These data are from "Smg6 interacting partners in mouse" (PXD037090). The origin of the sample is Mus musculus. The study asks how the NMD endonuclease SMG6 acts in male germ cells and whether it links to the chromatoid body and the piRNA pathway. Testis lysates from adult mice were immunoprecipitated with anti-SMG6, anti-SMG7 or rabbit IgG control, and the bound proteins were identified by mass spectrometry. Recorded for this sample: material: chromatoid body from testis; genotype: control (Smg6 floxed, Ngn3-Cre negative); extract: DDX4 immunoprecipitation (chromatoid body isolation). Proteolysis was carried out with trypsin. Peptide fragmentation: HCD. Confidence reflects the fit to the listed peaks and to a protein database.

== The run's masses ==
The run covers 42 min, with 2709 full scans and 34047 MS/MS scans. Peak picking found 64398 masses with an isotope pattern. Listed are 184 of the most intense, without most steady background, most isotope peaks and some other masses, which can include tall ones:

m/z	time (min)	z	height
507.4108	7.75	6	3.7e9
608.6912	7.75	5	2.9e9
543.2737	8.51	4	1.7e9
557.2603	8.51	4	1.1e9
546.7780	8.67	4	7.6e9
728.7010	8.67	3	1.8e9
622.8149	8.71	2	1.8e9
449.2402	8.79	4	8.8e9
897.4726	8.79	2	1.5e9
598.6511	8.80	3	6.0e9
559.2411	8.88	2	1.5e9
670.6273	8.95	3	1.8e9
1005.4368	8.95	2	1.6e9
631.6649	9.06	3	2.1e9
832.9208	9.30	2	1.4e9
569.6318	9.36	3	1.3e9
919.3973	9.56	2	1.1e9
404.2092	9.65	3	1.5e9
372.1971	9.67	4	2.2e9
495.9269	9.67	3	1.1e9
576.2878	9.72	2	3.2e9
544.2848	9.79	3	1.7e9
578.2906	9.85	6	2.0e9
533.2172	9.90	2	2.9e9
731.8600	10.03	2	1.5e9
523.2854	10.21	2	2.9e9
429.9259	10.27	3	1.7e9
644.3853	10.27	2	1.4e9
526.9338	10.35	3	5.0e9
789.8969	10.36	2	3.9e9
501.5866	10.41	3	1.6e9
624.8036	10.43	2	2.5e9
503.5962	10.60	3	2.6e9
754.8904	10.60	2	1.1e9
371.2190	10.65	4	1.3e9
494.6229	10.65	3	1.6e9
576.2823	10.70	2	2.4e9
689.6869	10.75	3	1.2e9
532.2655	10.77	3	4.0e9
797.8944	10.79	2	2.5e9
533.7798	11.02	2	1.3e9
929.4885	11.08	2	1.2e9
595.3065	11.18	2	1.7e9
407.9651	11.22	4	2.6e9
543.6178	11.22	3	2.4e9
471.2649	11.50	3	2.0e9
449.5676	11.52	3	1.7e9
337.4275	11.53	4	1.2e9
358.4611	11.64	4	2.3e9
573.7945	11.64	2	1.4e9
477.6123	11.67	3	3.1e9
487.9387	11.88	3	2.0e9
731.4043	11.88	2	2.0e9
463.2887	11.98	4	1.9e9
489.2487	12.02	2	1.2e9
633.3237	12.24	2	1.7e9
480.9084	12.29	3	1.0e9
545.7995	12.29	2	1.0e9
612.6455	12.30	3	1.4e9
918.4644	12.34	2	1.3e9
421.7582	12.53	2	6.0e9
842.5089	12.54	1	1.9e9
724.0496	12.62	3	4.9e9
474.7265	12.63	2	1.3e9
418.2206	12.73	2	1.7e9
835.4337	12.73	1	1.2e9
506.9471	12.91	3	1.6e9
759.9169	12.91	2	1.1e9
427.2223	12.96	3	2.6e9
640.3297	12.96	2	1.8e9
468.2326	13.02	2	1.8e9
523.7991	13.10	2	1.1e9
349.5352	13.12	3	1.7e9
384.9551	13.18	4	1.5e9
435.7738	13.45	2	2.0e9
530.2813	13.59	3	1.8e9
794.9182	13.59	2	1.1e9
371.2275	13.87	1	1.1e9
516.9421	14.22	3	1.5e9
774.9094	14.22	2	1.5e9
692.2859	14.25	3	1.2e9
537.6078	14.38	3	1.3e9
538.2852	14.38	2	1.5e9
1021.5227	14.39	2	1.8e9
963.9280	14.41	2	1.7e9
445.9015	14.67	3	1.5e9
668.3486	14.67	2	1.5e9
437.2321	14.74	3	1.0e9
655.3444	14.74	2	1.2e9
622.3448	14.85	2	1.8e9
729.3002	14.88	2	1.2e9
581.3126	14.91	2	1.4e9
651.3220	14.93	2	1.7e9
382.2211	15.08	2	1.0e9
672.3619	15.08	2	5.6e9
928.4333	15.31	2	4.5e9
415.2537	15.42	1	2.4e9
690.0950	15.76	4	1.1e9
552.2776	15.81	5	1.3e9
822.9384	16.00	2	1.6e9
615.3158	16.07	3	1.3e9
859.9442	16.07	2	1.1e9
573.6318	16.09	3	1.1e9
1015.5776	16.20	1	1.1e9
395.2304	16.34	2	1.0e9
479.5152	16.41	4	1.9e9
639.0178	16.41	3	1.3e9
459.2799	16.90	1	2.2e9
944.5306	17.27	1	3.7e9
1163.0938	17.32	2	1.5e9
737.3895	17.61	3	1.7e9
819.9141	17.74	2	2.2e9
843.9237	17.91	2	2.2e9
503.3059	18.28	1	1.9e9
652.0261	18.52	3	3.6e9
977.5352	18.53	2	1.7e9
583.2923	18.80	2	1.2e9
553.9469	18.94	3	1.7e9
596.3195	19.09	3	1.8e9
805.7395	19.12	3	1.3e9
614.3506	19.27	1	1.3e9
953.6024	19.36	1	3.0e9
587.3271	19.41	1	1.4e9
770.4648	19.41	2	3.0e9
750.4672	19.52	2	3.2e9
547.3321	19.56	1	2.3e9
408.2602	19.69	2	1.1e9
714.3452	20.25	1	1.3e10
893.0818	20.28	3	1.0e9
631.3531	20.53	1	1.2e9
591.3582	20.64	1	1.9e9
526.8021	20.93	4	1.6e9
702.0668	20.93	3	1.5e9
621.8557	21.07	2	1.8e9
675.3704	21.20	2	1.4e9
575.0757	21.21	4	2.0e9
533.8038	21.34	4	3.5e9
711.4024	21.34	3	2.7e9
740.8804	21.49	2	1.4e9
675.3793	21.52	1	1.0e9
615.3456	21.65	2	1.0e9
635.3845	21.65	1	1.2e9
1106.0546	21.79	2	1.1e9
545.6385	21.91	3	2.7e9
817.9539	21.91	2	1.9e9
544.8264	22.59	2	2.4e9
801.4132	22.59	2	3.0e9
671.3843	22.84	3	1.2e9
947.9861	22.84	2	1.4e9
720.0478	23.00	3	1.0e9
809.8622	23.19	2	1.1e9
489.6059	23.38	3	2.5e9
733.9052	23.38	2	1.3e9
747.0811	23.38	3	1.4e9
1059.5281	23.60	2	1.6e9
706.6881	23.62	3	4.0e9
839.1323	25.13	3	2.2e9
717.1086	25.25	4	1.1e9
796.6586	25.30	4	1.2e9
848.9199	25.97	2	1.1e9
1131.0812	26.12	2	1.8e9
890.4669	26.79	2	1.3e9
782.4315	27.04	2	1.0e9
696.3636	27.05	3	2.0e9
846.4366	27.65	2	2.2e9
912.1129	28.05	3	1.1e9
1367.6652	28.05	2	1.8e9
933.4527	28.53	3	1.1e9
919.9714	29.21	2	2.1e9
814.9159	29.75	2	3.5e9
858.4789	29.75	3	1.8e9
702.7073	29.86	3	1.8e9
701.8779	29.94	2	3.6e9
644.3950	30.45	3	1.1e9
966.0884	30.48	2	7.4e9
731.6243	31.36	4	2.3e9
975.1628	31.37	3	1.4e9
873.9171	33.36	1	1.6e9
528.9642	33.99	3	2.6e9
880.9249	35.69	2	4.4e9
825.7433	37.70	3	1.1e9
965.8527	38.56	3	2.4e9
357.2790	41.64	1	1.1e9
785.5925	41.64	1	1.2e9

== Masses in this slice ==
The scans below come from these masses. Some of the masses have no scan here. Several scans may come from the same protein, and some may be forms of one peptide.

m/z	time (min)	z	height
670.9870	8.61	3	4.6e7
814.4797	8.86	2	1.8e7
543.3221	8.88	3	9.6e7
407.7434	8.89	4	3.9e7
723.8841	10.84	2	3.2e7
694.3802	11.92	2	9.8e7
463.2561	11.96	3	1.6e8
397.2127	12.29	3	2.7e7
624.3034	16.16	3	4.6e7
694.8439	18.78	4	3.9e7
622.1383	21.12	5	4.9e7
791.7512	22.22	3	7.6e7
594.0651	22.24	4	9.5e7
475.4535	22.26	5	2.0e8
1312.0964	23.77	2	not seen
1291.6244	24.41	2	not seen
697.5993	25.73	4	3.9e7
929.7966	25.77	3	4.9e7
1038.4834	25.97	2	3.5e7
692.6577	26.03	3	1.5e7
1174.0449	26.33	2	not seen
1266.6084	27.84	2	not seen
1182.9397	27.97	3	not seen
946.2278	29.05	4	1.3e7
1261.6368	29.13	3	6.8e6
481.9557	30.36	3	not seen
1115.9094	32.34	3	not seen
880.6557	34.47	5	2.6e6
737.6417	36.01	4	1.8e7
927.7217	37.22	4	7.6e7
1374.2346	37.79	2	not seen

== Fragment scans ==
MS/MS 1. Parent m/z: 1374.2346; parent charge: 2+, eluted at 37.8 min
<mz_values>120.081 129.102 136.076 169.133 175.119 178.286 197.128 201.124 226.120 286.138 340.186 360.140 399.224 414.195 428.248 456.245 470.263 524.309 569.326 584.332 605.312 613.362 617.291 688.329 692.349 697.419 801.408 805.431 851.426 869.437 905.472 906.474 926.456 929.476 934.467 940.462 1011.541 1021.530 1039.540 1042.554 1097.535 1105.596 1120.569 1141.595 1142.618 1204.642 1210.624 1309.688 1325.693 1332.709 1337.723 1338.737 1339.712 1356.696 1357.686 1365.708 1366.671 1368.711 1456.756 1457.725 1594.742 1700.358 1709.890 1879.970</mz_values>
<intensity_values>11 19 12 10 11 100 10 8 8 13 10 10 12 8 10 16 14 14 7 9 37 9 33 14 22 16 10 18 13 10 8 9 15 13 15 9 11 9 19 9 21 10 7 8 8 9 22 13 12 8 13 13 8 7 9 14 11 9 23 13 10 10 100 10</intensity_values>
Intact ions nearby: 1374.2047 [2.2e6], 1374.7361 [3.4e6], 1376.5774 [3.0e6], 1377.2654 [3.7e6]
Peak annotations:
605.31 → y5
692.35 → y6
805.43 → y7
934.47 → y8
1097.54 → y9
1210.62 → y10
1309.69 → y11
1456.76 → y12
1709.89 → y15
1879.97 → y17
129.10 → y1-H2O
851.43 → b9-NH3
1021.53 → b11-NH3
1365.71 → parent-NH3 2+
286.14 → internal LGD
360.14 → internal PMM
399.22 → internal LLGD
414.20 → internal LGDQ
120.08 → imm. F
136.08 → imm. Y
Proposed sequence: VANGLLGDQGLPGVFVLYELSPMMVK - probable
Protein: Endoplasmic reticulum-Golgi intermediate compartment protein 3 (Ergic3, Q9CQE7)

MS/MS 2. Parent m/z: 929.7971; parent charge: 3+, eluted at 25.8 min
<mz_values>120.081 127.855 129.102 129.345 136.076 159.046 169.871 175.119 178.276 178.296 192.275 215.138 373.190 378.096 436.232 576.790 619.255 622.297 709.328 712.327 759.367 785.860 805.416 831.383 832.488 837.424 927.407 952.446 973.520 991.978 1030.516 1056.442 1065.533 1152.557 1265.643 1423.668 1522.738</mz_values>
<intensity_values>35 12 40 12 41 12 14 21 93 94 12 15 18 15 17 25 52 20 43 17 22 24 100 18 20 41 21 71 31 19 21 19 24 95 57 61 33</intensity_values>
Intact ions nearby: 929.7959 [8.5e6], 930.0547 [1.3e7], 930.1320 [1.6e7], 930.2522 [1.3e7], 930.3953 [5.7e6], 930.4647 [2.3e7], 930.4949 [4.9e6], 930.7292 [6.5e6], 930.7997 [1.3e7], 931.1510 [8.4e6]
Peak annotations:
175.12 → y1
436.23 → y3
622.30 → y5
709.33 → y6
837.42 → y7
952.45 → y8
1065.53 → y9
1152.56 → y10
576.79 → y10 2+
1265.64 → y11
991.98 → y18 2+
805.42 → b7
973.52 → b9
1030.52 → b10
1423.67 → b13
712.33 → b13 2+
1522.74 → b14
120.08 → b2-NH3 2+
373.19 → internal PAGF
619.26 → internal PAGFMD
136.08 → imm. Y
Proposed sequence: VRTDVAYPAGFMDVISIDKSGENFR - secure
Protein: 40S ribosomal protein S4 (Rps4l, Q3V1Z5)

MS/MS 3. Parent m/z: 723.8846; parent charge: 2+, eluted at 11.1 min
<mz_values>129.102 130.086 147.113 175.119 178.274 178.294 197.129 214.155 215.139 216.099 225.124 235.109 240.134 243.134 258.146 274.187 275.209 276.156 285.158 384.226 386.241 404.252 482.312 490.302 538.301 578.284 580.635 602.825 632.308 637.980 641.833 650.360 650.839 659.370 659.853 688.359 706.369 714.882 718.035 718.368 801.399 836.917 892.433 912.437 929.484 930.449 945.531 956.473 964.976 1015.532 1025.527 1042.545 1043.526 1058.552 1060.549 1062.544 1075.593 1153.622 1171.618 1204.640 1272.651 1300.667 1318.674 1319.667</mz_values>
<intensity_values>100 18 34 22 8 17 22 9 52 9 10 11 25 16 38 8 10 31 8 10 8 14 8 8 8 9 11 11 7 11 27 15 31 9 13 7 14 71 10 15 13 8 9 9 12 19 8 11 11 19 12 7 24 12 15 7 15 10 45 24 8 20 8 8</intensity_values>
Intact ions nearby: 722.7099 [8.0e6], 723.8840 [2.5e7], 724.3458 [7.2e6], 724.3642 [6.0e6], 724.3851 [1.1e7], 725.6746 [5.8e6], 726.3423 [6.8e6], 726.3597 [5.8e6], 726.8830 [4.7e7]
Peak annotations:
147.11 → y1
276.16 → y2
404.25 → y3
1075.59 → y8
538.30 → y8 2+
1204.64 → y9
602.83 → y9 2+
659.37 → y10 2+
243.13 → b2
801.40 → b6
930.45 → b7
1043.53 → b8
1171.62 → b9
1300.67 → b10
650.84 → b10 2+
129.10 → y1-H2O
130.09 → y1-NH3
258.15 → y2-H2O
386.24 → y3-H2O
1058.55 → y8-NH3
650.36 → y10-H2O 2+
225.12 → b2-H2O
912.44 → b7-H2O
1025.53 → b8-H2O
1153.62 → b9-H2O
641.83 → b10-H2O 2+
215.14 → a2
1015.53 → a8
714.88 → parent-H2O 2+
Proposed sequence: ELEC(cam)IREIKEK - secure
Protein: GMP synthase [glutamine-hydrolyzing] (Gmps, Q3THK7)

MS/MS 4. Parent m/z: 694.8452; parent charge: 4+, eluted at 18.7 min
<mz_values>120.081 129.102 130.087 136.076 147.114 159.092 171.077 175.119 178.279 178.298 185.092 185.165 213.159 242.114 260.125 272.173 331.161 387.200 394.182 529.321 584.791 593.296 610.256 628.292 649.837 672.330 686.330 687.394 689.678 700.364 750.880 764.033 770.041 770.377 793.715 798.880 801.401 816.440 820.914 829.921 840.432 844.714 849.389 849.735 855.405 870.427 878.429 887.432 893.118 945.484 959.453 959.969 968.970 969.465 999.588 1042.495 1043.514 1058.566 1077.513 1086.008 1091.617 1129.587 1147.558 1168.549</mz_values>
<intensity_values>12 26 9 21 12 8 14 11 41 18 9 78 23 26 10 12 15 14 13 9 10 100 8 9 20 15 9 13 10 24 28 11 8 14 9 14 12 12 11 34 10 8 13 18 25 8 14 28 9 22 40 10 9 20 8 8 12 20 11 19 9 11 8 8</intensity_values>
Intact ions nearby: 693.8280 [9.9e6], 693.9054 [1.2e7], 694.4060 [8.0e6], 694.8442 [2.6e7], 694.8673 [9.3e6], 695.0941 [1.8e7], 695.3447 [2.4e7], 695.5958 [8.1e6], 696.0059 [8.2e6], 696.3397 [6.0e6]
Peak annotations:
175.12 → y1
272.17 → y2
529.32 → y4
387.20 → y6 2+
593.30 → y10 2+
649.84 → y11 2+
700.36 → y12 2+
750.88 → y13 2+
801.40 → y14 2+
829.92 → y15 2+
887.43 → y16 2+
968.97 → y17 2+
1042.50 → y18 2+
1086.01 → y19 2+
770.04 → y20 3+
793.72 → y21 3+
855.41 → y23 3+
213.16 → b2
840.43 → b8
1168.55 → y10-NH3
584.79 → y10-NH3 2+
820.91 → y15-H2O 2+
878.43 → y16-H2O 2+
959.97 → y17-H2O 2+
1077.51 → y19-NH3 2+
185.17 → a2
242.11 → internal GTT-H2O
260.13 → internal GTT
394.18 → internal NAAH
120.08 → imm. F
136.08 → imm. Y
770.38 → y20 3+ 13C
969.47 → y17 2+ 13C
Proposed sequence: VINAAHSFYN(deam)GTTTLPISDEDRTPR - secure
Protein: GMP synthase [glutamine-hydrolyzing] (Gmps, Q3THK7)

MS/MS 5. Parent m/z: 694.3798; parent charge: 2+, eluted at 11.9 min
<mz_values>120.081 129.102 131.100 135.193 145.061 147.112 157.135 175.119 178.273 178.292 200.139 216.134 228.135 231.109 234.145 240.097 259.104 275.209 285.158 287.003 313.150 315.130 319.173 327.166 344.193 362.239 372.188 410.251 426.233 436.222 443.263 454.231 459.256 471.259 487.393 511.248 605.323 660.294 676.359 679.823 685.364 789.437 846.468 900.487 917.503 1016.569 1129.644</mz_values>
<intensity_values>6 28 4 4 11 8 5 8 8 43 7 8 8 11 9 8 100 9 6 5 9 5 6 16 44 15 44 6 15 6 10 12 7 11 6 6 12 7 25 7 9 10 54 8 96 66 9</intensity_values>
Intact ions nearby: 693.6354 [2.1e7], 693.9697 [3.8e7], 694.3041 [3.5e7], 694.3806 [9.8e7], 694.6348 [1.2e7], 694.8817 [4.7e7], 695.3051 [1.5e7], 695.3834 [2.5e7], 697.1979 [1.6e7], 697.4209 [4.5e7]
Peak annotations:
147.11 → y1
275.21 → y2
362.24 → y3
605.32 → y5
676.36 → y6
789.44 → y7
846.47 → y8
917.50 → y9
459.26 → y9 2+
1016.57 → y10
1129.64 → y11
145.06 → b2
259.10 → b3
372.19 → b4
471.26 → b5
129.10 → y1-H2O
900.49 → y9-NH3
454.23 → b5-NH3
231.11 → a3
344.19 → a4
443.26 → a5
200.14 → internal NI-CO
216.13 → internal SK
228.14 → internal NI
315.13 → internal ANE
Proposed sequence: SGNIVAGIANESKK - secure
Protein: GMP synthase [glutamine-hydrolyzing] (Gmps, Q3THK7)

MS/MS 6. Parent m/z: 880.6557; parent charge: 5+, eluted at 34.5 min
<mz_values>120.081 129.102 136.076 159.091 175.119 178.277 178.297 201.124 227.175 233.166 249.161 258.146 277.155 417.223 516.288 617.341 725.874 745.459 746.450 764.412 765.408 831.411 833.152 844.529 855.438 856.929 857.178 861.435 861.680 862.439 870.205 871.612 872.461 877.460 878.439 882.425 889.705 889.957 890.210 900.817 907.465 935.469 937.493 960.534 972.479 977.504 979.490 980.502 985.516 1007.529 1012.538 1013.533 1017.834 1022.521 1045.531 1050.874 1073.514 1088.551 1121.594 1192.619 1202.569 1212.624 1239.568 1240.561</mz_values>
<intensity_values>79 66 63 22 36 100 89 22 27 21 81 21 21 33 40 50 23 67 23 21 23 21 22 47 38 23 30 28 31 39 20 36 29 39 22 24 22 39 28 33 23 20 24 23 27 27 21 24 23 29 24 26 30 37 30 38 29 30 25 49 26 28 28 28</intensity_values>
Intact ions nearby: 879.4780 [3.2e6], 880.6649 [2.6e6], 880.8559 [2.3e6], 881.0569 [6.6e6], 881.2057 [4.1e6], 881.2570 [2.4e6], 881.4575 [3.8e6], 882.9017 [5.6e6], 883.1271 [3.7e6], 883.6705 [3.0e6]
Peak annotations:
175.12 → y1
417.22 → y3
516.29 → y4
617.34 → y5
764.41 → y6
878.44 → y7
935.47 → y8
1022.52 → y9
1239.57 → y11
277.16 → b2
861.44 → y7-NH3
862.44 → b16-H2O 2+
249.16 → a2
120.08 → imm. F
136.08 → imm. Y
Proposed sequence: LYGVQFHPEVGLTENGKVILKNFLYDIAGC(cam)SGNFTVQNR at M+1 - uncertain; or LYGVQFHPEVGLTEN(deam)GKVILKNFLYDIAGC(cam)SGNFTVQNR - outside chance
Protein: GMP synthase [glutamine-hydrolyzing] (Gmps, Q3THK7)

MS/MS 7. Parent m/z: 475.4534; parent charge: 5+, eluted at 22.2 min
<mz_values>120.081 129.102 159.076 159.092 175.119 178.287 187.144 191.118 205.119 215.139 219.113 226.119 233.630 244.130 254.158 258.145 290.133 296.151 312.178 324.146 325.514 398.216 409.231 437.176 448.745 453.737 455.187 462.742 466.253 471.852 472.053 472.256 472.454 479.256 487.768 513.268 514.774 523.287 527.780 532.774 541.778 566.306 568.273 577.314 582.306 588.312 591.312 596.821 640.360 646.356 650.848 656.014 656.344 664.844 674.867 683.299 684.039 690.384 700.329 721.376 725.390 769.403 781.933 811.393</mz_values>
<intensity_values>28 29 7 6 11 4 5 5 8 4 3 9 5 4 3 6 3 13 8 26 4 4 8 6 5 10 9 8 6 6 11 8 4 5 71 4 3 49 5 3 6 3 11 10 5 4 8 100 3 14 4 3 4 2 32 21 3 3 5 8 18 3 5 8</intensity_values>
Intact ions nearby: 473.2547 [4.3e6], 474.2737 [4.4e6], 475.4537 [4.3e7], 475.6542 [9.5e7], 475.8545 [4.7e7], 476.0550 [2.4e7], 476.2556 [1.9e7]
Peak annotations:
175.12 → y1
312.18 → y2
409.23 → y3
205.12 → y3 2+
466.25 → y4
233.63 → y4 2+
721.38 → y7
487.77 → y9 2+
325.51 → y9 3+
523.29 → y10 2+
596.82 → y11 2+
398.22 → y11 3+
646.36 → y12 2+
674.87 → y13 2+
725.39 → y14 2+
781.93 → y15 2+
640.36 → y18 3+
684.04 → y19 3+
324.15 → b2
455.19 → b3
568.27 → b4
683.30 → b5
811.39 → b6
462.74 → b7 2+
513.27 → b8 2+
541.78 → b9 2+
591.31 → b10 2+
664.84 → b11 2+
479.26 → y9-NH3 2+
514.77 → y10-NH3 2+
588.31 → y11-NH3 2+
437.18 → b3-H2O
453.74 → b7-H2O 2+
532.77 → b9-H2O 2+
582.31 → b10-H2O 2+
296.15 → a2
471.85 → parent-H2O 5+
472.05 → parent-NH3 5+
159.08 → internal TG
187.14 → internal LT-CO
191.12 → internal FA-CO
215.14 → internal LT
219.11 → internal FA
226.12 → internal AGP
244.13 → internal DK
258.15 → internal TGV
566.31 → internal PRPSAG
120.08 → imm. F
159.09 → imm. W
472.26 → parent-NH3 5+ 13C
472.45 → parent-NH3 5+ 13C2
Proposed sequence: HWMLDKLTGVFAPRPSAGPHR - secure
Protein: 40S ribosomal protein S4 (Rps4l, Q3V1Z5)

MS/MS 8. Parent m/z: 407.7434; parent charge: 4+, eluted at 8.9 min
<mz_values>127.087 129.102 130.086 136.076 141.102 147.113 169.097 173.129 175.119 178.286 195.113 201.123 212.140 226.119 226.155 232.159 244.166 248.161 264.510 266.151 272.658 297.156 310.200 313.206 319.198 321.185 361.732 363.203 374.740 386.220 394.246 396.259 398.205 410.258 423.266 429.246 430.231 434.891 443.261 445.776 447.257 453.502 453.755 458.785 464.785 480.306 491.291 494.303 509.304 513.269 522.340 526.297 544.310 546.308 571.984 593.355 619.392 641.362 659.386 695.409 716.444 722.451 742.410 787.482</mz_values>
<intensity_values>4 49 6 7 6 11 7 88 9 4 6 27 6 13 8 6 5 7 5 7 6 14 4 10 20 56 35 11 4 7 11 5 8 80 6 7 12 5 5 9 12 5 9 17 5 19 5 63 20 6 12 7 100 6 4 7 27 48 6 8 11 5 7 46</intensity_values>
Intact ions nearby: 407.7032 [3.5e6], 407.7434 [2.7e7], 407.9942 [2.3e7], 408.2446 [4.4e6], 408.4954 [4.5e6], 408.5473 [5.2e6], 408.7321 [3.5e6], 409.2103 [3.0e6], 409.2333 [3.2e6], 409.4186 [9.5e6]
Peak annotations:
147.11 → y1
248.16 → y2
319.20 → y3
447.26 → y4
544.31 → y5
272.66 → y5 2+
641.36 → y6
321.19 → y6 2+
453.76 → y9 2+
201.12 → b2
313.21 → b6 2+
722.45 → b7
361.73 → b7 2+
410.26 → b8 2+
458.79 → b9 2+
494.30 → b10 2+
129.10 → y1-H2O
130.09 → y1-NH3
429.25 → y4-H2O
430.23 → y4-NH3
526.30 → y5-H2O
173.13 → a2
141.10 → internal PA-CO
169.10 → internal PA
195.11 → internal PP
226.12 → internal PQ
226.16 → internal KP
266.15 → internal PAP
297.16 → internal PQA
363.20 → internal PAPP
394.25 → internal KPAP
398.21 → internal PQAT
Proposed sequence: SIKKPAPPPAPPQATK - secure
Protein: Zinc finger CCCH domain-containing protein 18 (Zc3h18, Q0P678)

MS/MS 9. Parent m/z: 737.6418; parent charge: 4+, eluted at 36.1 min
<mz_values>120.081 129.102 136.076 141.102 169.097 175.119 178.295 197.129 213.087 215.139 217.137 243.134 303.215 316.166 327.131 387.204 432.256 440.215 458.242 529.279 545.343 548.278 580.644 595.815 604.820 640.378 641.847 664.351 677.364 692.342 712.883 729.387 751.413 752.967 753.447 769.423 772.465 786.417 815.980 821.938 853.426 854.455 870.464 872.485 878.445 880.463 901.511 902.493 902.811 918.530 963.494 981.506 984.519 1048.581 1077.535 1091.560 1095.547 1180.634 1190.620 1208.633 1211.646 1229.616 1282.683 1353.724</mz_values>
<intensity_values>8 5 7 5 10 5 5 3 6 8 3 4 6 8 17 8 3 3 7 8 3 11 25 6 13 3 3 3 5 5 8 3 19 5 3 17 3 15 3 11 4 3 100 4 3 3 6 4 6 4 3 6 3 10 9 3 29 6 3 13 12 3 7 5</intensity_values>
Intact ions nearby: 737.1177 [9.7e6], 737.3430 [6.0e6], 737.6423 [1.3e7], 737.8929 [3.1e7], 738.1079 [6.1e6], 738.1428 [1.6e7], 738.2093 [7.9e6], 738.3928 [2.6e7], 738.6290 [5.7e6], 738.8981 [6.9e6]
Peak annotations:
175.12 → y1
303.22 → y2
432.26 → y3
545.34 → y4
772.47 → y6
901.51 → y7
1048.58 → y8
1211.65 → y9
1282.68 → y10
641.85 → y10 2+
1353.72 → y11
677.36 → y11 2+
712.88 → y12 2+
786.42 → y13 2+
821.94 → y14 2+
870.46 → y15 2+
580.64 → y15 3+
243.13 → b2
769.42 → b6
981.51 → b8
1095.55 → b9
548.28 → b9 2+
1208.63 → b10
604.82 → b10 2+
751.41 → b6-H2O
963.49 → b8-H2O
1077.54 → b9-H2O
1190.62 → b10-H2O
595.82 → b10-H2O 2+
215.14 → a2
1180.63 → a10
141.10 → internal PA-CO
169.10 → internal PA
213.09 → internal PD
316.17 → internal PAF
327.13 → internal PDN
387.20 → internal PAFA
440.22 → internal PDNI
458.24 → internal PAFAA
529.28 → internal PAFAAA
120.08 → imm. F
136.08 → imm. Y
Proposed sequence: EILREQPDNIPAFAAAYFENLLEKR - secure
Protein: Sperm surface protein Sp17 (Spa17, Q62252)

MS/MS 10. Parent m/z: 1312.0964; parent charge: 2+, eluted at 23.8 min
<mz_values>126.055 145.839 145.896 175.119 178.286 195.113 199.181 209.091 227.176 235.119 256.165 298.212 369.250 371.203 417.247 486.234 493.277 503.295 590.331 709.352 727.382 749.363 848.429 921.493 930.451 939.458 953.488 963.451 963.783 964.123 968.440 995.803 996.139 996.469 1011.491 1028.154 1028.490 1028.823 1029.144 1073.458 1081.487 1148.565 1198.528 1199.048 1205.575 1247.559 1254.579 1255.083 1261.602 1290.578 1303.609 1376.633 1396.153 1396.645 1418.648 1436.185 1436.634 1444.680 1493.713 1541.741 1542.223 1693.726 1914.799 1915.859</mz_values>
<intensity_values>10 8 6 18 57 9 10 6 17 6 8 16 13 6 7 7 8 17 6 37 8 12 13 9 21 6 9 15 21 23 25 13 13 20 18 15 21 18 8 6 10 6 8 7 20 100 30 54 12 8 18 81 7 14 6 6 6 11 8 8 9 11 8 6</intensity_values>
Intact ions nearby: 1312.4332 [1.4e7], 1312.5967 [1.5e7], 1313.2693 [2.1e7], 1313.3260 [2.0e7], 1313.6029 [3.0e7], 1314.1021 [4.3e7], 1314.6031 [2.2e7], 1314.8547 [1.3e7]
Peak annotations:
175.12 → y1
417.25 → y3
709.35 → y5
1247.56 → y9
1693.73 → y13
968.44 → y15 2+
1254.58 → y20 2+
371.20 → b3
486.23 → b4
930.45 → b8
1261.60 → b11
1376.63 → b12
1255.08 → y20 2+ 13C
Proposed sequence: DVRDTTLEPYADPYYDYEIER - secure
Protein: Zinc finger CCCH domain-containing protein 18 (Zc3h18, Q0P678)

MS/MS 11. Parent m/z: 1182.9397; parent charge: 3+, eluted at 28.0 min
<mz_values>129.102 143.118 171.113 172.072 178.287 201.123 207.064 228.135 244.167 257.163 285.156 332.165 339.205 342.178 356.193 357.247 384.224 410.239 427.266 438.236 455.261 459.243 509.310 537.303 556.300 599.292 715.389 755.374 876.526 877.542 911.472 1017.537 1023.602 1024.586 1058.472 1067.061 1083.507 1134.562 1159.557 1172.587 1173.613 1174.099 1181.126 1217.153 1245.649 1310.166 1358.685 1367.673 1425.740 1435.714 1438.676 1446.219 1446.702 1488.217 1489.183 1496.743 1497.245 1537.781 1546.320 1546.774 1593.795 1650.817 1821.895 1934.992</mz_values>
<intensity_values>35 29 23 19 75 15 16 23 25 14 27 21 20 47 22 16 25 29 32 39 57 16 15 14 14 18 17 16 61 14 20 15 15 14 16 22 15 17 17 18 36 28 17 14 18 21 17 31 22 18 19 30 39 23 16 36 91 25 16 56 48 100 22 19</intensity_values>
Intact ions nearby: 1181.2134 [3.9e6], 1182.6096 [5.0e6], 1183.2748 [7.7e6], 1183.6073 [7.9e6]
Peak annotations:
244.17 → y2
876.53 → y8
1023.60 → y9
1821.90 → y16
1934.99 → y17
1017.54 → y18 2+
1067.06 → y19 2+
1245.65 → y22 2+
1310.17 → y23 2+
1367.67 → y24 2+
1446.70 → y26 2+
1497.25 → y27 2+
1546.77 → y28 2+
171.11 → b2
228.14 → b3
342.18 → b4
455.26 → b5
129.10 → y1-H2O
1358.69 → y24-H2O 2+
1488.22 → y27-H2O 2+
1537.78 → y28-H2O 2+
438.24 → b5-NH3
537.30 → b6-NH3
1496.74 → b15-NH3
143.12 → a2
427.27 → a5
172.07 → internal GN
201.12 → internal VT
285.16 → internal GNI
384.22 → internal VGNI
Proposed sequence: AVGNIVTGTDEQTQVVLN(deam)C(cam)DALSHFPALLTHPK - favoured
Protein: Importin subunit alpha-3 (Kpna4, O35343), if the peptide is right

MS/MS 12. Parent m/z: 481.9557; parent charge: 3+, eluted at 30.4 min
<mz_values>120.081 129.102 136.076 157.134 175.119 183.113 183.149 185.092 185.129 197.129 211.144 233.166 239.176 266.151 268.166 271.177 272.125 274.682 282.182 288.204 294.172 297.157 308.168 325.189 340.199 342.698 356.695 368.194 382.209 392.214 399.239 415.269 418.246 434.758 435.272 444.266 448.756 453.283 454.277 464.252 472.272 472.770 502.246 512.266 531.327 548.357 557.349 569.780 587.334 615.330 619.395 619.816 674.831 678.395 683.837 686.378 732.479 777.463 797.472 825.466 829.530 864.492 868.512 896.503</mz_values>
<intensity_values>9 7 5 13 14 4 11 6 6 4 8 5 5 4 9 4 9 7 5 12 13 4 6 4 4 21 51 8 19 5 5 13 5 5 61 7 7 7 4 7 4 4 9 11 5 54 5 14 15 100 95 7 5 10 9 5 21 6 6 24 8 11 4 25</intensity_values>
Peak annotations:
175.12 → y1
288.20 → y2
435.27 → y3
548.36 → y4
274.68 → y4 2+
619.40 → y5
732.48 → y6
829.53 → y7
415.27 → y7 2+
399.24 → b3
502.25 → b4
615.33 → b5
308.17 → b5 2+
356.70 → b6 2+
825.47 → b7
896.50 → b8
448.76 → b8 2+
271.18 → y2-NH3
418.25 → y3-NH3
531.33 → y4-NH3
382.21 → b3-NH3
587.33 → a5
797.47 → a7
868.51 → a8
157.13 → internal LA-CO
183.15 → internal LP-CO
185.13 → internal LA
211.14 → internal LP
282.18 → internal PLA
120.08 → imm. F
Proposed sequence: LRECLPLAIFLR - secure
Protein: 40S ribosomal protein S4 (Rps4l, Q3V1Z5)

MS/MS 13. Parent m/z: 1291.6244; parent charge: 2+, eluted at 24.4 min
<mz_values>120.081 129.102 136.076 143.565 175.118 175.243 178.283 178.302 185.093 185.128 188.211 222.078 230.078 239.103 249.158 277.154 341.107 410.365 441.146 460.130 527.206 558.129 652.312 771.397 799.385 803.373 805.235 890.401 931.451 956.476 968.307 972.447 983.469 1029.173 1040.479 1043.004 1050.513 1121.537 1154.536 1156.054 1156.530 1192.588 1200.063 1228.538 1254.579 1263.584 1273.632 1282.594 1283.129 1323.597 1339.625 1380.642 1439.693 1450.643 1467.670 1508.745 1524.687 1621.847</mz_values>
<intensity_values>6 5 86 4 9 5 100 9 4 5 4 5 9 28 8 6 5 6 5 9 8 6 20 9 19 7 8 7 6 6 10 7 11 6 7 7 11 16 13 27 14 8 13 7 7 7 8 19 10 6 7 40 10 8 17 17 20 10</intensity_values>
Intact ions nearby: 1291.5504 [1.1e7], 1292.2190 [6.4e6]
Peak annotations:
175.12 → y1
1050.51 → y9
1121.54 → y10
1192.59 → y11
1380.64 → y13
1508.75 → y14
1621.85 → y15
1043.00 → y19 2+
1156.05 → y21 2+
185.13 → b2
1283.13 → parent-NH3 2+
527.21 → internal PEGQD
136.08 → imm. Y
Proposed sequence: IASPEGQDYLKGMAAAGNYAWVNR - probable
Protein: RNA-splicing ligase RtcB homolog (Rtcb, Q99LF4)

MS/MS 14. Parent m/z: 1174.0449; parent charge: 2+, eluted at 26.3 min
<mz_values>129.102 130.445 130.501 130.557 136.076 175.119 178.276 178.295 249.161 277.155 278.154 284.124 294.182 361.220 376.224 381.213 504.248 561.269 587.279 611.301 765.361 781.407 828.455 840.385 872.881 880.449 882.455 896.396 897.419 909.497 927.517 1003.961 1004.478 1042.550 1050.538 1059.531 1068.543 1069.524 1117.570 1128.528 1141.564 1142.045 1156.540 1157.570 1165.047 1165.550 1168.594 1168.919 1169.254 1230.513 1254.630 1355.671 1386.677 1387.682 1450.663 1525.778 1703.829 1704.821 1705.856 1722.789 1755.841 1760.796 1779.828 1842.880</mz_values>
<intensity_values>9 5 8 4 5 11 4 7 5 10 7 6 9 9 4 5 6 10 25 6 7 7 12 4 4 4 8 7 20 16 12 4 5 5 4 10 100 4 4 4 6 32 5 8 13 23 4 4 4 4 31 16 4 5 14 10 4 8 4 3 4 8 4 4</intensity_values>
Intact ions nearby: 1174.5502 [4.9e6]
Peak annotations:
175.12 → y1
897.42 → y7
1230.51 → y10
1760.80 → y15
587.28 → b5
1004.48 → b9
1117.57 → b10
1450.66 → b13
765.36 → y6-H2O
1165.05 → parent-H2O 2+
1165.55 → parent-NH3 2+
Proposed sequence: SVREDGVFNISMDNTC(cam)SLFR - probable
Protein: GMP synthase [glutamine-hydrolyzing] (Gmps, Q3THK7)
Another precursor seems to contribute: VLPPVSTEGLTPDDVPALADSVR/2 at m/z 1174.62, with y3 361.22, y8 828.46, y10 1042.55, y12 1254.63, y13 1355.67, y15 1525.78

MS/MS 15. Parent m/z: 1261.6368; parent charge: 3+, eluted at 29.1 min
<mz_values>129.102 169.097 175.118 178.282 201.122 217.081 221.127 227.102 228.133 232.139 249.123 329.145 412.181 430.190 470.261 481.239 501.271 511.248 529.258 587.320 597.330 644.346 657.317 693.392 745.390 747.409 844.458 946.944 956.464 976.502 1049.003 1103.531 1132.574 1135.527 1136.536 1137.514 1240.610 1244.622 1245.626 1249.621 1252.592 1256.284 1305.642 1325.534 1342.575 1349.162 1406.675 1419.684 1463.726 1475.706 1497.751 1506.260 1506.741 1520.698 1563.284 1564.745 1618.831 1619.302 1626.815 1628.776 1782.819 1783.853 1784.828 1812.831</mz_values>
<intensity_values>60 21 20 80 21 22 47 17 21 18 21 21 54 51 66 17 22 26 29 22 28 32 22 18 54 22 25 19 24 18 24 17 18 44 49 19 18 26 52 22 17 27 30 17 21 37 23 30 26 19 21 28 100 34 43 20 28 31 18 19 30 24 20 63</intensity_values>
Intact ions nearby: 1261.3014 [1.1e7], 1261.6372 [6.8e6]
Peak annotations:
175.12 → y1
232.14 → y2
587.32 → y6
644.35 → y7
745.39 → y8
844.46 → y9
1135.53 → y11
1305.64 → y25 2+
1349.16 → y26 2+
1406.68 → y27 2+
1506.74 → y29 2+
1563.28 → y30 2+
329.15 → b3
430.19 → b4
529.26 → b5
657.32 → b6
412.18 → b4-H2O
511.25 → b5-H2O
1136.54 → y11 13C
Proposed sequence: VNDTVQISLDSGKITDAIKFDTGN(deam)LC(cam)MVTGGANLGR at M+1 - favoured; or VNDTVQISLDSGKITDAIKFDTGNLC(cam)MVTGGANLGR at M+2 - outside chance
Protein: 40S ribosomal protein S4 (Rps4l, Q3V1Z5)

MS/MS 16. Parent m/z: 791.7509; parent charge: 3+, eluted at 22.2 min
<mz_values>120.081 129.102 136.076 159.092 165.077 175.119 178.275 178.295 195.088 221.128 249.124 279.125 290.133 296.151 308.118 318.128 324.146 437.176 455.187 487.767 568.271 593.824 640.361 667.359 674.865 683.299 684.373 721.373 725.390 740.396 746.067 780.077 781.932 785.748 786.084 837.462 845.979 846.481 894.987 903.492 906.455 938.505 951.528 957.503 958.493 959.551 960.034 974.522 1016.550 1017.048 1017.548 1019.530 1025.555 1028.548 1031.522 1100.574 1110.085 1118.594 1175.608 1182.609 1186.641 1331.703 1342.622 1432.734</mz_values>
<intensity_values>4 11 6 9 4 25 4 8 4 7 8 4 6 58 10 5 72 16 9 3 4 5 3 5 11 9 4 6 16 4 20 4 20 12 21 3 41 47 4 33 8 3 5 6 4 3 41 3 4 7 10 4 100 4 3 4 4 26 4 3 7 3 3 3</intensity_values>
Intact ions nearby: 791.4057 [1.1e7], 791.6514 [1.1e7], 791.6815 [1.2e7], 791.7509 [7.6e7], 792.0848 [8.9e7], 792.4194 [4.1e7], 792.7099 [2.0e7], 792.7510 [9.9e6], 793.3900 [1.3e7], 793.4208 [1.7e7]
The same neutral mass as scan 7, at another charge and at about the same time. Shared peaks include scan 7's b5, y1, y7, y9 2+, y13 2+, y14 2+, y15 2+ and y18 3+.
Peak annotations:
175.12 → y1
721.37 → y7
974.52 → y9
487.77 → y9 2+
674.87 → y13 2+
725.39 → y14 2+
781.93 → y15 2+
845.98 → y16 2+
903.49 → y17 2+
960.03 → y18 2+
640.36 → y18 3+
1025.56 → y19 2+
1118.59 → y20 2+
746.07 → y20 3+
324.15 → b2
455.19 → b3
568.27 → b4
683.30 → b5
957.50 → y9-NH3
1028.55 → y10-NH3
1175.61 → y11-NH3
1331.70 → y13-NH3
1432.73 → y14-NH3
837.46 → y16-NH3 2+
894.99 → y17-NH3 2+
951.53 → y18-NH3 2+
1016.55 → y19-H2O 2+
1017.05 → y19-NH3 2+
1110.09 → y20-NH3 2+
437.18 → b3-H2O
296.15 → a2
785.75 → parent-H2O 3+
786.08 → parent-NH3 3+
290.13 → internal WM-CO
318.13 → internal WM
120.08 → imm. F
159.09 → imm. W
846.48 → y16 2+ 13C
1017.55 → y19-NH3 2+ 13C
Proposed sequence: HWMLDKLTGVFAPRPSAGPHR - secure
Protein: 40S ribosomal protein S4 (Rps4l, Q3V1Z5)

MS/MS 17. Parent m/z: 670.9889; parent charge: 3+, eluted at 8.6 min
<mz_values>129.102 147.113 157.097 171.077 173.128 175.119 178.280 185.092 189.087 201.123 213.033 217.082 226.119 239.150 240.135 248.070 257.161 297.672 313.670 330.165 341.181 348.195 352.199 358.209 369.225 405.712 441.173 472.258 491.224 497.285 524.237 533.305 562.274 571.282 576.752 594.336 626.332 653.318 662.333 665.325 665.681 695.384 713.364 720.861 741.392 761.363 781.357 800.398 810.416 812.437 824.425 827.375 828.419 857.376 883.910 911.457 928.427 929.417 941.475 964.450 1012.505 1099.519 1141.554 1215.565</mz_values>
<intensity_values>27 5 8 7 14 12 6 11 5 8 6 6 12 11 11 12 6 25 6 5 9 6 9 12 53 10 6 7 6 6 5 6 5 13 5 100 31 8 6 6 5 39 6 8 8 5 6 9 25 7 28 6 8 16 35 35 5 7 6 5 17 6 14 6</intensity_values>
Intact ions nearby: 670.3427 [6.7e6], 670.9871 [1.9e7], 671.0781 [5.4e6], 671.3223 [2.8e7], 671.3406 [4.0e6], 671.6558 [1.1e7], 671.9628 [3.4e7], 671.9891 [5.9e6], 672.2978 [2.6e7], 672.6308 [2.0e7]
Peak annotations:
175.12 → y1
369.23 → y3
497.29 → y4
594.34 → y5
297.67 → y5 2+
695.38 → y6
348.20 → y6 2+
824.43 → y7
911.46 → y8
1012.51 → y9
827.38 → y17 2+
257.16 → b2
358.21 → b3
626.33 → b6
313.67 → b6 2+
352.20 → y3-NH3
239.15 → b2-H2O
240.14 → b2-NH3
341.18 → b3-NH3
491.22 → b11-H2O 2+
171.08 → internal ST-H2O
189.09 → internal ST
217.08 → internal SE
226.12 → internal PQ
441.17 → internal PGNGD
Proposed sequence: QKTPGNGDGGSTSETPQPPR - secure
Protein: Mortality factor 4-like protein 1 (Morf4l1, P60762)
Another precursor seems to contribute: SC(cam)SQAGHAGSSSSPSPGPPMK/3 at m/z 671.96, with y1 147.11, b2 248.07, y4 472.26, y7 713.36, y8 810.42, y13 1215.57

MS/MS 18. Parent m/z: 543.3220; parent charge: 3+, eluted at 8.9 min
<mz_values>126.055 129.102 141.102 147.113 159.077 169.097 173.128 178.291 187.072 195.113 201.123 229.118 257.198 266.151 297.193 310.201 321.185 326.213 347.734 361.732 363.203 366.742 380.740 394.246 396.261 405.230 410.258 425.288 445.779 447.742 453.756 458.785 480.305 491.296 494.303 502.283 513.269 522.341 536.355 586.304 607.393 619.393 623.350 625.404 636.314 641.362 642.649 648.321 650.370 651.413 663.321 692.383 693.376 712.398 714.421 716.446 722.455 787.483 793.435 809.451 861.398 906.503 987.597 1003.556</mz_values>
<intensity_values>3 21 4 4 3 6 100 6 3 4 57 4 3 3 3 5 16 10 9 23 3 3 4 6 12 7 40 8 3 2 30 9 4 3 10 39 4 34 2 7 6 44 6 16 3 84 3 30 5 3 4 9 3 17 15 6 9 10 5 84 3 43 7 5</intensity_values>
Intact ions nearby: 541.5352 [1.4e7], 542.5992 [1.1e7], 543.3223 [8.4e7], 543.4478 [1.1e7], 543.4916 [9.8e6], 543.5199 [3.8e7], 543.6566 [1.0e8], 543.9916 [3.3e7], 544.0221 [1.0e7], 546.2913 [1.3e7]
The same neutral mass as scan 8, at another charge and at about the same time. Recurring here: that scan's b7 2+, b8 2+, b9 2+, b10 2+, y1, y6, y6 2+ and y9 2+.
Peak annotations:
147.11 → y1
641.36 → y6
321.19 → y6 2+
712.40 → y7
809.45 → y8
405.23 → y8 2+
906.50 → y9
453.76 → y9 2+
1003.56 → y10
502.28 → y10 2+
650.37 → y13 2+
714.42 → y14 2+
201.12 → b2
625.40 → b6
722.46 → b7
361.73 → b7 2+
410.26 → b8 2+
458.79 → b9 2+
987.60 → b10
494.30 → b10 2+
129.10 → y1-H2O
623.35 → y6-H2O
536.36 → b5-H2O
607.39 → b6-H2O
173.13 → a2
141.10 → internal PA-CO
169.10 → internal PA
195.11 → internal PP
257.20 → internal KK
266.15 → internal PAP
297.19 → internal KPA
363.20 → internal PAPP
394.25 → internal KPAP
425.29 → internal KKPA
Proposed sequence: SIKKPAPPPAPPQATK - secure
Protein: Zinc finger CCCH domain-containing protein 18 (Zc3h18, Q0P678)

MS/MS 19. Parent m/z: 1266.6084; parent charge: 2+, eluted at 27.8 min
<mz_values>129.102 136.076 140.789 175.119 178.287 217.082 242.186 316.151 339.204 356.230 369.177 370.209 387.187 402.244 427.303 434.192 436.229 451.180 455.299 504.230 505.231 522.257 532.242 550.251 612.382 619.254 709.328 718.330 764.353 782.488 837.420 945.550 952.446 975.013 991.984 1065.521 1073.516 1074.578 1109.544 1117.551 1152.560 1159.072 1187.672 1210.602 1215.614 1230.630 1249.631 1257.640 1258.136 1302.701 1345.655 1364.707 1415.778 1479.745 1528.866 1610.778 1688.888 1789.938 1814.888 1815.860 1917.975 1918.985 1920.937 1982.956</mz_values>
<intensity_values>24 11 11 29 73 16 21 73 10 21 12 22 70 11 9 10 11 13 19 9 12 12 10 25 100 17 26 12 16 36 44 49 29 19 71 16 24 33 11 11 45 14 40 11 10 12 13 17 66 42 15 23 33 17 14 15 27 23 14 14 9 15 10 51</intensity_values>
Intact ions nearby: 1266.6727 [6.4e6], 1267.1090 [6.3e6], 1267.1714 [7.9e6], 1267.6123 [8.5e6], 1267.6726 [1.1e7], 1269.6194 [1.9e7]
Against scan 2, the neutral mass is about 255.17 Da lighter. The peaks in common include scan 2's y1, y3, y6, y7, y8, y9, y10 and y18 2+. Moved by the same mass: that scan's b7 to 550.25 (b5 here).
Peak annotations:
175.12 → y1
436.23 → y3
709.33 → y6
837.42 → y7
952.45 → y8
1065.52 → y9
1152.56 → y10
1364.71 → y12
1479.75 → y13
1610.78 → y14
1814.89 → y16
1982.96 → y18
991.98 → y18 2+
1073.52 → y19 2+
217.08 → b2
316.15 → b3
387.19 → b4
550.25 → b5
718.33 → b7
369.18 → b4-H2O
532.24 → b5-H2O
522.26 → a5
504.23 → internal PAGFM
619.25 → internal PAGFMD
136.08 → imm. Y
Proposed sequence: TDVAYPAGFMDVISIDKSGENFR - secure
Protein: 40S ribosomal protein S4 (Rps4l, Q3V1Z5)

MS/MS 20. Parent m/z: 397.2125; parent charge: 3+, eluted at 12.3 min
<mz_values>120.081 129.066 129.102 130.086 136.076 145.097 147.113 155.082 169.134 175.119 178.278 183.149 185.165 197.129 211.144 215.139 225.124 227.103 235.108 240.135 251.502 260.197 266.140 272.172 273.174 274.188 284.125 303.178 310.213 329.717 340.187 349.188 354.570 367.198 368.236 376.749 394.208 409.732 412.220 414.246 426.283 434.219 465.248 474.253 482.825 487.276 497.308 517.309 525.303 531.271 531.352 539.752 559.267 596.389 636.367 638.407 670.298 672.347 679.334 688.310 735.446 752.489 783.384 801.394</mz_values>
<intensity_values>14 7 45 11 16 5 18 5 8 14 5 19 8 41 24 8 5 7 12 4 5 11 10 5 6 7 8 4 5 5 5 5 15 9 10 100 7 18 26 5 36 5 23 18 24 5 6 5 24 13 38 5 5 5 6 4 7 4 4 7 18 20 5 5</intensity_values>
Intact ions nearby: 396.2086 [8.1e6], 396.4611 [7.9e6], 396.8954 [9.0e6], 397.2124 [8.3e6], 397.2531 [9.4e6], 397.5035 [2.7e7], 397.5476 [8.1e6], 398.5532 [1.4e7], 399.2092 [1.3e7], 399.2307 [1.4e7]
Against scan 3, this peptide measures about 257.14 Da lighter. Shared peaks include that scan's b6 and y1. Shifted by that mass, divided by the ion's charge: scan 3's y8 2+ to 409.73 (y6 2+ here), y9 2+ to 474.25 (y7 2+ here).
Peak annotations:
147.11 → y1
260.20 → y2
273.17 → y4 2+
329.72 → y5 2+
409.73 → y6 2+
474.25 → y7 2+
801.39 → b6
129.10 → y1-H2O
130.09 → y1-NH3
465.25 → y7-H2O 2+
225.12 → b2-H2O
783.38 → b6-H2O
215.14 → a2
Proposed sequence: ELEC(cam)IREIK - secure
Protein: GMP synthase [glutamine-hydrolyzing] (Gmps, Q3THK7)
Another precursor seems to contribute: KGPELPLVPVKRPR/4 at m/z 397.25, with y1 175.12, y2 272.17, b4 412.22, b5 525.30, b7 735.45, y6 752.49

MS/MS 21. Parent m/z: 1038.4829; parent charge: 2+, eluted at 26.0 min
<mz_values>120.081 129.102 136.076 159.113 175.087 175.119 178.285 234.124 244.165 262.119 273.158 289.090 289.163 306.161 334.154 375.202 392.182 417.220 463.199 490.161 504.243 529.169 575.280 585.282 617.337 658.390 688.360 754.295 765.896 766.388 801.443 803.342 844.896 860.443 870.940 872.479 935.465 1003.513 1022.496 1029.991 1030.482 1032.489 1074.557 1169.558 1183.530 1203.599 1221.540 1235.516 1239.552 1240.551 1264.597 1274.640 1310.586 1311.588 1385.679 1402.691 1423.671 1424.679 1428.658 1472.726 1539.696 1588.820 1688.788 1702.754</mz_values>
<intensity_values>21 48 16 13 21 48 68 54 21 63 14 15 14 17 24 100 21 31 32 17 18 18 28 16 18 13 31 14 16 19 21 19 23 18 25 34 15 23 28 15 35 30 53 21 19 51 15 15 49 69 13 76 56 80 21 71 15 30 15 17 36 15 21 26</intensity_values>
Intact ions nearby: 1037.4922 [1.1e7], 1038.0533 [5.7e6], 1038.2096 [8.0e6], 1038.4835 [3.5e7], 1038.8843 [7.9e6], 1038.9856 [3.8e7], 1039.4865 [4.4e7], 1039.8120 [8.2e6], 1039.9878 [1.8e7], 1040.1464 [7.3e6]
Peak annotations:
175.12 → y1
289.16 → y2
417.22 → y3
617.34 → y5
935.47 → y8
1022.50 → y9
1239.55 → y11
1310.59 → y12
1423.67 → y13
262.12 → b2
375.20 → b3
860.44 → y7-H2O
1221.54 → y11-H2O
234.12 → a2
392.18 → internal LYD
120.08 → imm. F
136.08 → imm. Y
1240.55 → y11 13C
1311.59 → y12 13C
Proposed sequence: NFLYDIAGC(cam)SGNFTVQNR - secure
Protein: GMP synthase [glutamine-hydrolyzing] (Gmps, Q3THK7)
Another precursor seems to contribute: FWEVISDEHGIDPTGTYHGDSDLQLER/3 at m/z 1039.48, with b2 334.15, b3 463.20, y5 658.39, y9 1032.49, y10 1169.56, y15 1688.79

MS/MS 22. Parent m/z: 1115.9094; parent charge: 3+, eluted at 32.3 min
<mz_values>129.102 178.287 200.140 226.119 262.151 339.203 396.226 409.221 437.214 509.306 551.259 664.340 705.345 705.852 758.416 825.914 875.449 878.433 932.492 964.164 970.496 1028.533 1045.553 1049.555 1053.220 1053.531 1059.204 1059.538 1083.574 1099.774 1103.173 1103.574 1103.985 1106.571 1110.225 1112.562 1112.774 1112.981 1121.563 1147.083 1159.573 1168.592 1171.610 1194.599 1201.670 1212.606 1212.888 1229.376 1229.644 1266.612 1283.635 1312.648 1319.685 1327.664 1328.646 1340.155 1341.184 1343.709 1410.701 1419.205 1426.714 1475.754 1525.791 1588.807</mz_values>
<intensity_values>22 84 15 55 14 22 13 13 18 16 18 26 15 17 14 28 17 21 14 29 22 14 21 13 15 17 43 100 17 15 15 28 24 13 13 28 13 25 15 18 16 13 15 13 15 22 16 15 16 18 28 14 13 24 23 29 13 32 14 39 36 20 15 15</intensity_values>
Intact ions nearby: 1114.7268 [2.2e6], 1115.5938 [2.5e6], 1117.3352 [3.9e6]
Peak annotations:
970.50 → y8
1083.57 → y9
1212.61 → y10
1327.66 → y11
664.34 → y11 2+
1426.71 → y12
1525.79 → y13
1283.64 → y23 2+
1340.16 → y24 2+
1419.21 → y26 2+
1475.75 → y27 2+
1059.20 → y29 3+
396.23 → b4
509.31 → b5
129.10 → y1-H2O
1194.60 → y10-H2O
705.35 → y12-NH3 2+
875.45 → y15-NH3 2+
1410.70 → y26-NH3 2+
1110.23 → parent-NH3 3+
339.20 → internal LPQ
705.85 → y12-NH3 2+ 13C
1059.54 → y29 3+ 13C
Proposed sequence: GLPQLGTLGAGNHYAEIQVVDEIFNEYAAKK - probable
Protein: RNA-splicing ligase RtcB homolog (Rtcb, Q99LF4)

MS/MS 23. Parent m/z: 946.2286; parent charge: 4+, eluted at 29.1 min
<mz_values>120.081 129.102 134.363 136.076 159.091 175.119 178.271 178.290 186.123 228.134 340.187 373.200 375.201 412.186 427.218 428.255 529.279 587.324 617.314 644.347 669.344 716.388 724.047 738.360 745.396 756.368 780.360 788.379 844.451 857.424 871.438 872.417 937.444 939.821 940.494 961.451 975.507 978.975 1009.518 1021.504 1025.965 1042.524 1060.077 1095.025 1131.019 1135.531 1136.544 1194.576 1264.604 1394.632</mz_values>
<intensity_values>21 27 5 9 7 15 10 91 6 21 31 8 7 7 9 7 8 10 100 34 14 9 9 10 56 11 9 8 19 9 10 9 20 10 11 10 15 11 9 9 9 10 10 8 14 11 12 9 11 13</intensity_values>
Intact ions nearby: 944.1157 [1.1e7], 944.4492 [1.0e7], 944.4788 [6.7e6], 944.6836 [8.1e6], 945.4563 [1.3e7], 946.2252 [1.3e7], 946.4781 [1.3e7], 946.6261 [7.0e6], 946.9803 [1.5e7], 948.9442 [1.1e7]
Peak annotations:
175.12 → y1
587.32 → y6
644.35 → y7
745.40 → y8
373.20 → y8 2+
844.45 → y9
975.51 → y10
1135.53 → y11
857.42 → b8
412.19 → b4-H2O
186.12 → a2
120.08 → imm. F
1136.54 → y11 13C
Proposed sequence: VNDTVQISLDSGKITDAIKFDTGNLC(cam)MVTGGANLGR at M+1 - uncertain
Protein: 40S ribosomal protein S4 (Rps4l, Q3V1Z5), if the peptide is right

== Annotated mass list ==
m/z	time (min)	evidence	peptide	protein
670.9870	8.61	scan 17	QKTPGNGDGGSTSETPQPPR	Morf4l1
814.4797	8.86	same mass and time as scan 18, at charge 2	SIKKPAPPPAPPQATK	Zc3h18
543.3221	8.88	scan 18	SIKKPAPPPAPPQATK	Zc3h18
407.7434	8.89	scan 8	SIKKPAPPPAPPQATK	Zc3h18
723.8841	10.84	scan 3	ELEC(cam)IREIKEK	Gmps
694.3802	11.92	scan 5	SGNIVAGIANESKK	Gmps
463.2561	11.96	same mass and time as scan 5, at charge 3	SGNIVAGIANESKK	Gmps
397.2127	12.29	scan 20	ELEC(cam)IREIK	Gmps
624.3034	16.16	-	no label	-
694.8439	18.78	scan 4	VINAAHSFYN(deam)GTTTLPISDEDRTPR	Gmps
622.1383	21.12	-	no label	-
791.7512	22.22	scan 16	HWMLDKLTGVFAPRPSAGPHR	Rps4l
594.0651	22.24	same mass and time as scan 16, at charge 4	HWMLDKLTGVFAPRPSAGPHR	Rps4l
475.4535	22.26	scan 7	HWMLDKLTGVFAPRPSAGPHR	Rps4l
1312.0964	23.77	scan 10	DVRDTTLEPYADPYYDYEIER	Zc3h18
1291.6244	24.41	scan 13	IASPEGQDYLKGMAAAGNYAWVNR	Rtcb
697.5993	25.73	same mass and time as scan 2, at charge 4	VRTDVAYPAGFMDVISIDKSGENFR	Rps4l
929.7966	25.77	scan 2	VRTDVAYPAGFMDVISIDKSGENFR	Rps4l
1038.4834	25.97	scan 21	NFLYDIAGC(cam)SGNFTVQNR	Gmps
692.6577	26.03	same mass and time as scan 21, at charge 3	NFLYDIAGC(cam)SGNFTVQNR	Gmps
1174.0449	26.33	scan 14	SVREDGVFNISMDNTC(cam)SLFR	Gmps
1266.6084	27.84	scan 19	TDVAYPAGFMDVISIDKSGENFR	Rps4l
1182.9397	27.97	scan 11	AVGNIVTGTDEQTQVVLN(deam)C(cam)DALSHFPALLTHPK (uncertain)	Kpna4, if the peptide is right
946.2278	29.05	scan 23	VNDTVQISLDSGKITDAIKFDTGNLC(cam)MVTGGANLGR at M+1 (uncertain)	Rps4l, if the peptide is right
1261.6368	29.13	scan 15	VNDTVQISLDSGKITDAIKFDTGN(deam)LC(cam)MVTGGANLGR at M+1 (uncertain)	Rps4l
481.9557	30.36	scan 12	LRECLPLAIFLR	Rps4l
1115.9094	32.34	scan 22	GLPQLGTLGAGNHYAEIQVVDEIFNEYAAKK	Rtcb
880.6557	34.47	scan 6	LYGVQFHPEVGLTENGKVILKNFLYDIAGC(cam)SGNFTVQNR at M+1 (uncertain)	Gmps
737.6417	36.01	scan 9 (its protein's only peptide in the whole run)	EILREQPDNIPAFAAAYFENLLEKR	Spa17 (rests on one peptide)
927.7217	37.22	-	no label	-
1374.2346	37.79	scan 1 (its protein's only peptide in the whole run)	VANGLLGDQGLPGVFVLYELSPMMVK	Ergic3 (rests on one peptide)

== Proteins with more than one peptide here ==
- Scans 2, 7, 12, 15, 16 and 19: 5 peptides of 40S ribosomal protein S4 (Rps4l, Q3V1Z5). These scans cover residues 17-49, 76-100 and 156-191 of its 262 residues. Scan 23 may belong here too.
- Scans 3, 4, 5, 6, 14, 20 and 21: 7 peptides of GMP synthase [glutamine-hydrolyzing] (Gmps, Q3THK7). These scans cover residues 122-141, 170-233 and 296-320 of its 693 residues.
- Scans 8, 10 and 18: 2 peptides of Zinc finger CCCH domain-containing protein 18 (Zc3h18, Q0P678). These scans cover residues 354-374 and 632-647 of its 948 residues.
- Scans 13 and 22: 2 peptides of RNA-splicing ligase RtcB homolog (Rtcb, Q99LF4). These scans cover residues 215-245 and 298-321 of its 505 residues.